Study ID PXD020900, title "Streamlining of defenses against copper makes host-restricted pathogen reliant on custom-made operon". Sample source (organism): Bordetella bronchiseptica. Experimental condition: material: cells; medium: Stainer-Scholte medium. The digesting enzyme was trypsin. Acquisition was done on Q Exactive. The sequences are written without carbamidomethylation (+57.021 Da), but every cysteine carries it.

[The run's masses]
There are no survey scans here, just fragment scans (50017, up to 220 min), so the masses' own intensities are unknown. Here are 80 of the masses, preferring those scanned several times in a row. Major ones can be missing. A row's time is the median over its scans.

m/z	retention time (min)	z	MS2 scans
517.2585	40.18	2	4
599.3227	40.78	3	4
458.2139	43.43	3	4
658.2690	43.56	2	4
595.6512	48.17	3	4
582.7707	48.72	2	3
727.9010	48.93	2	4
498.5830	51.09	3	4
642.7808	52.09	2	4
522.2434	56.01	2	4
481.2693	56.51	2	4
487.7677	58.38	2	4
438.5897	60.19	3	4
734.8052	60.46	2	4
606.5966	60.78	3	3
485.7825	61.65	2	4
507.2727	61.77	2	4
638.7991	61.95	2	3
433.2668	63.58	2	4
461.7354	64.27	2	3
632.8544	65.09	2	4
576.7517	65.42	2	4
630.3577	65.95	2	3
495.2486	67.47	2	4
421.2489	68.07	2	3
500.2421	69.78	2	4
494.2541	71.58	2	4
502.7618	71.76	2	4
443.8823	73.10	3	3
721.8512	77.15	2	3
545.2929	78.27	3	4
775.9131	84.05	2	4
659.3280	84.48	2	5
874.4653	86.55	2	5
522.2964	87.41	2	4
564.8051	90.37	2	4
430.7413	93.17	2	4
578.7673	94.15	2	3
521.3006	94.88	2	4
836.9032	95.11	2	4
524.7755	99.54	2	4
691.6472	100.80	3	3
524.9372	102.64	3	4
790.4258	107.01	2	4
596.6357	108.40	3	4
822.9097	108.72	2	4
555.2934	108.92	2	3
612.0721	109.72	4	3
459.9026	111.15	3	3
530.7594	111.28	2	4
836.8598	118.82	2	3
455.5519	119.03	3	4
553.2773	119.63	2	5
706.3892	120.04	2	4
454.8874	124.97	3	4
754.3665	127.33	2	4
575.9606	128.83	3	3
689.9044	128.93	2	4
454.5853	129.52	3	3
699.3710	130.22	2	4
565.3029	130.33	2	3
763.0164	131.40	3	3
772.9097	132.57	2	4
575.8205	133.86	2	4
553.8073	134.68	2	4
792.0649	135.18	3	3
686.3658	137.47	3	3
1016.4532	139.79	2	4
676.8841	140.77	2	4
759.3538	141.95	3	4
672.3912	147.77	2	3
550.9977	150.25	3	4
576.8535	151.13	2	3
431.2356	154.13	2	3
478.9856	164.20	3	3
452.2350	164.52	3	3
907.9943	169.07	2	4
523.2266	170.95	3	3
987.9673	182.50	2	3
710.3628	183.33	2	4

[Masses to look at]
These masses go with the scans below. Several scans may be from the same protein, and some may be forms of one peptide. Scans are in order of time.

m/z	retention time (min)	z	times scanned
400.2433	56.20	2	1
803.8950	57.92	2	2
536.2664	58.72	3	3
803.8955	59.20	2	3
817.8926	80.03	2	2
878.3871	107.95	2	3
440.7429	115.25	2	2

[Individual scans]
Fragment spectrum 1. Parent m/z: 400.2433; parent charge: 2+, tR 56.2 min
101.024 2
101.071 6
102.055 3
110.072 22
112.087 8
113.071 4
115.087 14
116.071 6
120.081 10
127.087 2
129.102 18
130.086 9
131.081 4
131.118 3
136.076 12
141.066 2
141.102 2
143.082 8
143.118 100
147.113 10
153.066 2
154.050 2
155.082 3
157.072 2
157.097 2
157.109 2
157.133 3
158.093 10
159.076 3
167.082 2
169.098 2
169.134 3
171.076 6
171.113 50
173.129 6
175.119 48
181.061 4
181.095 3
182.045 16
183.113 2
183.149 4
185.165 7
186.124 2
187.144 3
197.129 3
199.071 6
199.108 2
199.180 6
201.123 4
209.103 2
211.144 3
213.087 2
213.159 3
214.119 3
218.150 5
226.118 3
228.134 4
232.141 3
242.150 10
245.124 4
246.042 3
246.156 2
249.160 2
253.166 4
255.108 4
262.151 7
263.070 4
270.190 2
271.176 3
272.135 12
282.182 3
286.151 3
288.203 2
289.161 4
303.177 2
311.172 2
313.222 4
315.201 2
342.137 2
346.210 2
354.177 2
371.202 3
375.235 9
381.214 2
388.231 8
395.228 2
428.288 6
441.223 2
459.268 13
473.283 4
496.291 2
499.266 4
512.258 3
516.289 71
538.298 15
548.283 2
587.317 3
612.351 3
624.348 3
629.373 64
Annotation: 143.118 is a2, 516.289 is y5, 629.373 is y6, 171.113 is b2, 175.119 is y1, 459.268 is y4, 272.135 is y2-NH3, 242.150 is int(LGA), 158.093 is y1-NH3, 388.231 is y3, 112.087 is immonium R-NH3, 185.165 is int(VL-CO), 228.134 is int(GAV), 289.161 is y2, 499.266 is y5-NH3, 371.202 is y3-NH3, 612.351 is y6-NH3, 214.119 is int(VN), 213.159 is int(VL), 157.109 is y1-H2O, 186.124 is int(VN-CO)
Potential peptides:
1. AVLGAVNR	almost certain
Source protein: 2-isopropylmalate synthase (leuA, A0ABR4RF75)

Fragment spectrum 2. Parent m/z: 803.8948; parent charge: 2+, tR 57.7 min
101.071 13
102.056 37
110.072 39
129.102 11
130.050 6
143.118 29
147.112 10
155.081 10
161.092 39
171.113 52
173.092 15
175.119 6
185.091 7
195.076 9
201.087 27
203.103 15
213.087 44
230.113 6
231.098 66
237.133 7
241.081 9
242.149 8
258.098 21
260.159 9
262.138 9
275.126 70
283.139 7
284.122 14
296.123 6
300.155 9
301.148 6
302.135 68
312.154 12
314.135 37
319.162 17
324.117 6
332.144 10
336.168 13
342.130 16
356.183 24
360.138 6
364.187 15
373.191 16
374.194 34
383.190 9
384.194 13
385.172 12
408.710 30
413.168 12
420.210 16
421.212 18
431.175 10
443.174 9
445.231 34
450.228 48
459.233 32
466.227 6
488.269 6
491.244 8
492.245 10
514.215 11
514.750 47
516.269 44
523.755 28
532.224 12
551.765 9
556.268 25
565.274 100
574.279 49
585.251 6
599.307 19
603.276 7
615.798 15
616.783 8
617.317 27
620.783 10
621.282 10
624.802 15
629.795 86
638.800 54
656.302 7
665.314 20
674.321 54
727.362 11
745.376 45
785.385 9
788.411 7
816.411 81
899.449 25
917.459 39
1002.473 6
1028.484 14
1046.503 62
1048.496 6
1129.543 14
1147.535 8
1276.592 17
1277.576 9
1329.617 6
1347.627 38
Annotation: 565.274 is b11-H2O²⁺, 629.795 is b12-H2O²⁺, 816.411 is b8, 275.126 is b2, 302.135 is int(ATE), 231.098 is int(TE), 1046.503 is b10, 638.800 is b12²⁺, 674.321 is b13²⁺, 171.113 is int(VA), 574.279 is b11²⁺, 450.228 is b9-H2O²⁺, 514.750 is b10-H2O²⁺, 745.376 is b7, 516.269 is b5, 213.087 is int(TE-H2O), 110.072 is immonium H, 161.092 is y2, 917.459 is b9, 1347.627 is b13, 102.056 is immonium E, 314.135 is int(TET-H2O), 374.194 is b3, 445.231 is b4, 459.233 is b9²⁺, 408.710 is b8²⁺, 143.118 is int(VA-CO), 523.755 is b10²⁺, 201.087 is int(EA), 617.317 is b6, 899.449 is b9-H2O, 356.183 is b3-H2O, 665.314 is b13-H2O²⁺, 599.307 is b6-H2O, 1276.592 is b12, 342.130 is int(ETE-H2O), 173.092 is int(AT), 203.103 is int(TE-CO), 284.122 is int(ATE-H2O), 1129.543 is b11-H2O, 1028.484 is b10-H2O, 101.071 is immonium Q, 727.362 is b7-H2O, 431.175 is int(ETEA), 332.144 is int(TET), 155.081 is int(AT-H2O), 300.155 is int(EAV), 260.159 is y3, 242.149 is y3-H2O, 237.133 is int(HV), 788.411 is a8, 1329.617 is b13-H2O, 230.113 is int(TQ), 360.138 is int(ETE)
Potential peptides:
1. HHVAATQATETEAVAA	almost certain
Source protein: 2-isopropylmalate synthase (leuA, A0ABR4RF75)

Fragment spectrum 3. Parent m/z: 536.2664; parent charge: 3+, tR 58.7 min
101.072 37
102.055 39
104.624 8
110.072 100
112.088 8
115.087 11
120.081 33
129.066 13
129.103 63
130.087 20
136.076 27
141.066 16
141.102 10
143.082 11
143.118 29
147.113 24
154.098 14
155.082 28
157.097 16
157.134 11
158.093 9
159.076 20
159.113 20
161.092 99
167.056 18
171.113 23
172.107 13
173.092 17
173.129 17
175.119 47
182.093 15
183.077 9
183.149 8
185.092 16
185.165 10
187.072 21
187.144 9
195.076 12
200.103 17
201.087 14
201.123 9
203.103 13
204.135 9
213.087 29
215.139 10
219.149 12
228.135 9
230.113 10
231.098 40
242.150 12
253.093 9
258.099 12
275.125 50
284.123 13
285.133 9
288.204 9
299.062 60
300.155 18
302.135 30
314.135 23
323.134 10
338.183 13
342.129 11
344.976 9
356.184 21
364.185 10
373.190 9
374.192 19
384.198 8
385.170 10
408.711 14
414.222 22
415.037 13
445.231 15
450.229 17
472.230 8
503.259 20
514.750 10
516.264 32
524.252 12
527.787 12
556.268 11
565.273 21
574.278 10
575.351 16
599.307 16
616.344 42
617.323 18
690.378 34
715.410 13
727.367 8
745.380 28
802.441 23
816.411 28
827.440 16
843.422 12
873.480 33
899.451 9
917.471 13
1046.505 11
The same neutral mass as scan 2, in a different charge state. Recurring here: that scan's b6, b7, b8, b8²⁺, b9, b10, b11²⁺ and y2.
Annotation: 110.072 is immonium H, 161.092 is y2, 275.125 is b2, 102.055 is immonium E, 101.072 is immonium Q, 516.264 is b5, 302.135 is int(ATE), 745.380 is b7, 816.411 is b8, 356.184 is b3-H2O, 565.273 is b11-H2O²⁺, 374.192 is b3, 300.155 is b6-H2O²⁺, 617.323 is b6, 450.229 is b9-H2O²⁺, 599.307 is b6-H2O, 445.231 is b4, 408.711 is b8²⁺, 917.471 is b9, 284.123 is int(ATE-H2O), 242.150 is y3-H2O, 143.082 is y2-H2O, 1046.505 is b10, 514.750 is b10-H2O²⁺, 574.278 is b11²⁺, 364.185 is b7-H2O²⁺, 373.190 is b7²⁺, 899.451 is b9-H2O, 727.367 is b7-H2O
Potential peptides:
1. HHVAATQATETEAVAA	almost certain
Source protein: 2-isopropylmalate synthase (leuA, A0ABR4RF75)

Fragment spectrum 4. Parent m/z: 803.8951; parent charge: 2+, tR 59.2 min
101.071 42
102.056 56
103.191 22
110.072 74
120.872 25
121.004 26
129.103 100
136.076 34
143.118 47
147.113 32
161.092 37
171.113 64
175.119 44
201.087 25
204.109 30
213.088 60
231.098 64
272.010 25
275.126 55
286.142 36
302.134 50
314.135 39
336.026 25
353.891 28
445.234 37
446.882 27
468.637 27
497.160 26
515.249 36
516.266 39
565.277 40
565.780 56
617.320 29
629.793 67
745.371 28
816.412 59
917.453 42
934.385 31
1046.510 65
The same precursor as scan 2, but 2 min later. The peaks in common include scan 2's b4, b5, b6, b7, b8, b9, b10 and y2.
Annotation: 110.072 is immonium H, 629.793 is b12-H2O²⁺, 1046.510 is b10, 816.412 is b8, 565.780 is b11-H2O²⁺+i, 102.056 is immonium E, 275.126 is b2, 302.134 is int(ATE), 101.071 is immonium Q, 917.453 is b9, 565.277 is b11-H2O²⁺, 516.266 is b5, 161.092 is y2, 445.234 is b4, 515.249 is b10-NH3²⁺, 617.320 is b6, 745.371 is b7
Potential peptides:
1. HHVAATQATETEAVAA	almost certain
Source protein: 2-isopropylmalate synthase (leuA, A0ABR4RF75)

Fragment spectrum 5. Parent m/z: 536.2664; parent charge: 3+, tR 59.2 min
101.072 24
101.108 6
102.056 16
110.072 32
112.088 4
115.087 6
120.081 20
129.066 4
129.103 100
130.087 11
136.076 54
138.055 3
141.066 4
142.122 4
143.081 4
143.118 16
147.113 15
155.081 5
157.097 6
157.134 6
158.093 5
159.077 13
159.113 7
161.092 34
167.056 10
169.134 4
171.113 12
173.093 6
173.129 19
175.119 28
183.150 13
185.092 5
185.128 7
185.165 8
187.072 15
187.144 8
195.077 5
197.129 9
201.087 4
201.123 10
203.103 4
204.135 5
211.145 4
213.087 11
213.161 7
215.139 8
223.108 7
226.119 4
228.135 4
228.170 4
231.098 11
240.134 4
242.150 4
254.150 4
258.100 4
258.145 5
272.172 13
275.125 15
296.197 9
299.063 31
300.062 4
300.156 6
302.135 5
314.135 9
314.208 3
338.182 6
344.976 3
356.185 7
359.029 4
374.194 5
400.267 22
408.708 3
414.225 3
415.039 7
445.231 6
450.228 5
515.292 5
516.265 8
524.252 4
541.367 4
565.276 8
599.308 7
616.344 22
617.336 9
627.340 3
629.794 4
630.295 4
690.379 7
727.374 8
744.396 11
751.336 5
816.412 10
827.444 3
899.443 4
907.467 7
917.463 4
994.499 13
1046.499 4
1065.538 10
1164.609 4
Same precursor as scan 3. Shared peaks include scan 3's b3, b4, b5, b8, b8²⁺, b9, b10 and y2.
Annotation: 161.092 is y2, 110.072 is immonium H, 101.072 is immonium Q, 102.056 is immonium E, 275.125 is b2, 816.412 is b8, 565.276 is b11-H2O²⁺, 516.265 is b5, 356.185 is b3-H2O, 599.308 is b6-H2O, 445.231 is b4, 300.156 is b6-H2O²⁺, 450.228 is b9-H2O²⁺, 374.194 is b3, 242.150 is y3-H2O, 630.295 is b12-H2O²⁺+i, 917.463 is b9, 629.794 is b12-H2O²⁺, 899.443 is b9-H2O, 143.081 is y2-H2O, 1046.499 is b10, 408.708 is b8²⁺
Potential peptides:
1. HHVAATQATETEAVAA	almost certain
Source protein: 2-isopropylmalate synthase (leuA, A0ABR4RF75)
Looks chimeric with: KVLTVASYQTDKPR/3 at m/z 535.97, with 175.119 is y1, 228.170 is b2, 272.172 is y2, 400.267 is y3, 515.292 is y4, 541.367 is b5, 616.344 is y5, 744.396 is y6, 907.467 is y7, 994.499 is y8, 1065.538 is y9, 1164.609 is y10

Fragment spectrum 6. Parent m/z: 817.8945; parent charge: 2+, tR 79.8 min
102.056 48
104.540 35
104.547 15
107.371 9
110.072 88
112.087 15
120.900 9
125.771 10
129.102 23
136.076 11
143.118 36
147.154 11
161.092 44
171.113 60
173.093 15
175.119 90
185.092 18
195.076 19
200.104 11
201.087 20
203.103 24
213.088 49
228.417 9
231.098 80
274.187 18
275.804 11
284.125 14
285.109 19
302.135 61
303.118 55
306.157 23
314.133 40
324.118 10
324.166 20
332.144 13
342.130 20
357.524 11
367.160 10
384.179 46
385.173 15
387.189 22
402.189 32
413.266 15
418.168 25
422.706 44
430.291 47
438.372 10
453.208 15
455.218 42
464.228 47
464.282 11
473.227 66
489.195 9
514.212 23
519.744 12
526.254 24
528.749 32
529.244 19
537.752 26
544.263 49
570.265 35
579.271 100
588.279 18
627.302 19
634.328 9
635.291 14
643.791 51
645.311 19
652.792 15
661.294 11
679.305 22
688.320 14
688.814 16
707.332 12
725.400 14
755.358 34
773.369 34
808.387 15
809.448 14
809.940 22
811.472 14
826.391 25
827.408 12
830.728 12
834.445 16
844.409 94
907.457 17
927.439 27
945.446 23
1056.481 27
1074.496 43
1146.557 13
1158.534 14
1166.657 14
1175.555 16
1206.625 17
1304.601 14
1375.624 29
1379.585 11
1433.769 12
Relative to scan 3, the neutral mass is about 28.00 Da heavier. The peaks in common include that scan's y2. Moved by the same mass: that scan's b2 to 303.118, b3 to 402.189, b4 to 473.227, b5 to 544.263, b6 to 645.311.
Annotation: 579.271 is b11-H2O²⁺, 844.409 is b8, 110.072 is immonium H, 231.098 is int(TE), 473.227 is b4, 302.135 is int(ATE), 171.113 is int(VA), 303.118 is b2, 643.791 is b12-H2O²⁺, 544.263 is b5, 213.088 is int(TE-H2O), 102.056 is immonium E, 464.228 is b9-H2O²⁺, 384.179 is b3-H2O, 422.706 is b8²⁺, 161.092 is y2, 1074.496 is b10, 455.218 is b4-H2O, 314.133 is int(TET-H2O), 143.118 is int(VA-CO), 755.358 is b7-H2O, 773.369 is b7, 402.189 is b3, 528.749 is b10-H2O²⁺, 1375.624 is b13, 927.439 is b9-H2O, 1056.481 is b10-H2O, 537.752 is b10²⁺, 826.391 is b8-H2O, 203.103 is int(TE-CO), 526.254 is b5-H2O, 945.446 is b9, 679.305 is b13-H2O²⁺, 201.087 is int(EA), 285.109 is b2-H2O, 529.244 is b10-NH3²⁺, 627.302 is b6-H2O, 645.311 is b6, 588.279 is b11²⁺, 1175.555 is b11, 173.093 is int(AT), 652.792 is b12²⁺, 284.125 is int(ATE-H2O), 1304.601 is b12, 688.320 is b13²⁺, 332.144 is int(TET), 200.104 is int(QA)
Potential peptides:
1. [Formyl]-HHVAATQATETEAVAA	more likely than not
Source protein: 2-isopropylmalate synthase (leuA, A0ABR4RF75), if the peptide is right

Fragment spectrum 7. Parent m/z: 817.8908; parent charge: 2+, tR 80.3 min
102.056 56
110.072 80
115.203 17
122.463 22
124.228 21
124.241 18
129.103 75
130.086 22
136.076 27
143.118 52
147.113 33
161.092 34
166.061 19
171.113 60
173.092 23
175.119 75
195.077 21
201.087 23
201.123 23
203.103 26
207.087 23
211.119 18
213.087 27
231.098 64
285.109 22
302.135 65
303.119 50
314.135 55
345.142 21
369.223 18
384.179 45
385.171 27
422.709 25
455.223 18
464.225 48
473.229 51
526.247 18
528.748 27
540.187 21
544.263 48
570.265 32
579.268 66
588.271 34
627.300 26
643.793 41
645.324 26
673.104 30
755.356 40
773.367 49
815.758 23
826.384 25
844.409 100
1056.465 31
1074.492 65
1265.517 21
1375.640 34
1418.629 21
Relative to scan 3, this peptide measures about 27.99 Da heavier. Shared peaks include scan 3's y2. Shifted by that mass: that scan's b2 to 303.119, b4 to 473.229, b5 to 544.263, b7 to 773.367, b8 to 844.409.
Annotation: 844.409 is b8, 110.072 is immonium H, 579.268 is b11-H2O²⁺, 302.135 is int(ATE), 1074.492 is b10, 231.098 is int(TE), 171.113 is int(VA), 102.056 is immonium E, 143.118 is int(VA-CO), 473.229 is b4, 303.119 is b2, 773.367 is b7, 464.225 is b9-H2O²⁺, 544.263 is b5, 384.179 is b3-H2O, 643.793 is b12-H2O²⁺, 755.356 is b7-H2O, 1375.640 is b13, 161.092 is y2, 588.271 is b11²⁺, 1056.465 is b10-H2O, 528.748 is b10-H2O²⁺, 213.087 is int(TE-H2O), 627.300 is b6-H2O, 203.103 is int(TE-CO), 826.384 is b8-H2O, 422.709 is b8²⁺, 173.092 is int(AT), 201.087 is int(EA), 285.109 is b2-H2O, 166.061 is b1, 455.223 is b4-H2O, 526.247 is b5-H2O
Potential peptides:
1. [Formyl]-HHVAATQATETEAVAA	highly likely
Source protein: 2-isopropylmalate synthase (leuA, A0ABR4RF75)

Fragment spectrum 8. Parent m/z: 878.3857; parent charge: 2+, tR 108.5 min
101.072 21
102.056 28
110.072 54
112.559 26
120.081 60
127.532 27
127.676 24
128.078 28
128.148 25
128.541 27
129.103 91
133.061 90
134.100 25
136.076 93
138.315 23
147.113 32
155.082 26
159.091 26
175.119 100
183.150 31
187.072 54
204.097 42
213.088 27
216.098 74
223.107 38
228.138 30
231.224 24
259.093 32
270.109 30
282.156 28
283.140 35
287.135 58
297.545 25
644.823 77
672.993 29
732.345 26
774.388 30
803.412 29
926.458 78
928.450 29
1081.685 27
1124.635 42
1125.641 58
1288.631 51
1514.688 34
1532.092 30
Annotation: -
Potential peptides: unknown

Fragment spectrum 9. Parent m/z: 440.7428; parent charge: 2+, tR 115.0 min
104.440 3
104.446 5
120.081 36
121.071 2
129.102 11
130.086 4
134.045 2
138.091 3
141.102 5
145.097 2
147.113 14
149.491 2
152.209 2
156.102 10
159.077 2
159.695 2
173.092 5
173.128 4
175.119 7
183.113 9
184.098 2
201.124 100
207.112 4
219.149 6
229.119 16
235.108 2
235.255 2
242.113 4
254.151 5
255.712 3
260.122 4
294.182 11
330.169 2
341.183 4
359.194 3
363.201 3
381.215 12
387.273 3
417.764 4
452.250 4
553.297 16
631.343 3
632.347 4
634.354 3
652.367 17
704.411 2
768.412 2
Annotation: 201.124 is a2, 120.081 is immonium F, 652.367 is y6, 553.297 is y5, 229.119 is b2, 147.113 is y1, 381.215 is y3, 129.102 is y1-H2O, 294.182 is y2, 173.092 is int(TA), 130.086 is y1-NH3, 242.113 is int(TAS-H2O), 452.250 is y4, 207.112 is int(SF-CO), 260.122 is int(TAS), 359.194 is int(VTAS), 634.354 is y6-H2O, 363.201 is y3-H2O, 159.077 is int(AS), 145.097 is int(TA-CO), 235.108 is int(SF)
Potential peptides:
1. DIVTASFK	almost certain
Source protein: 2-isopropylmalate synthase (leuA, A0ABR4RF75)

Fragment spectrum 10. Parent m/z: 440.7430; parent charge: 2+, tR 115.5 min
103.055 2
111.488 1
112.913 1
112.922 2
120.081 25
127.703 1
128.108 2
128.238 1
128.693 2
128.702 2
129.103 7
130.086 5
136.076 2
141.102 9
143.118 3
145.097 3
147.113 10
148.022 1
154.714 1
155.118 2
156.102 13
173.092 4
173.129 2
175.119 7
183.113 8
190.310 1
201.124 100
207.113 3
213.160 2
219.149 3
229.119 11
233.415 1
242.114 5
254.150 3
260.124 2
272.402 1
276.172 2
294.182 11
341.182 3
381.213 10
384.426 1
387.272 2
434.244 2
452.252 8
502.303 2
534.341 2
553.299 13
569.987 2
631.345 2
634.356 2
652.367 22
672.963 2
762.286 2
Same precursor as scan 9. The peaks in common include that scan's b2, y1, y2, y3, y4, y5 and y6.
Annotation: 201.124 is a2, 120.081 is immonium F, 652.367 is y6, 553.299 is y5, 294.182 is y2, 229.119 is b2, 381.213 is y3, 147.113 is y1, 452.252 is y4, 129.103 is y1-H2O, 242.114 is int(TAS-H2O), 130.086 is y1-NH3, 173.092 is int(TA), 145.097 is int(TA-CO), 634.356 is y6-H2O, 260.124 is int(TAS), 213.160 is int(IV), 276.172 is y2-H2O, 434.244 is y4-H2O
Potential peptides:
1. DIVTASFK	almost certain
Source protein: 2-isopropylmalate synthase (leuA, A0ABR4RF75)

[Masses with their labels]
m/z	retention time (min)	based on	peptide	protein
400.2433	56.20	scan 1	AVLGAVNR	leuA
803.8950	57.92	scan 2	HHVAATQATETEAVAA	leuA
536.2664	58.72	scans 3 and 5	HHVAATQATETEAVAA	leuA
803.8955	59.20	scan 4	HHVAATQATETEAVAA	leuA
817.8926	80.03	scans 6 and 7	[Formyl]-HHVAATQATETEAVAA	leuA
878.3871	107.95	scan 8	not assigned	-
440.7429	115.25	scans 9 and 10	DIVTASFK	leuA

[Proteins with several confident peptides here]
- Scans 1, 2, 3, 4, 5, 7, 9 and 10: 3 peptides of 2-isopropylmalate synthase (leuA, A0ABR4RF75). These scans cover residues 537-568 of its 568 residues. Scan 6 may belong here too.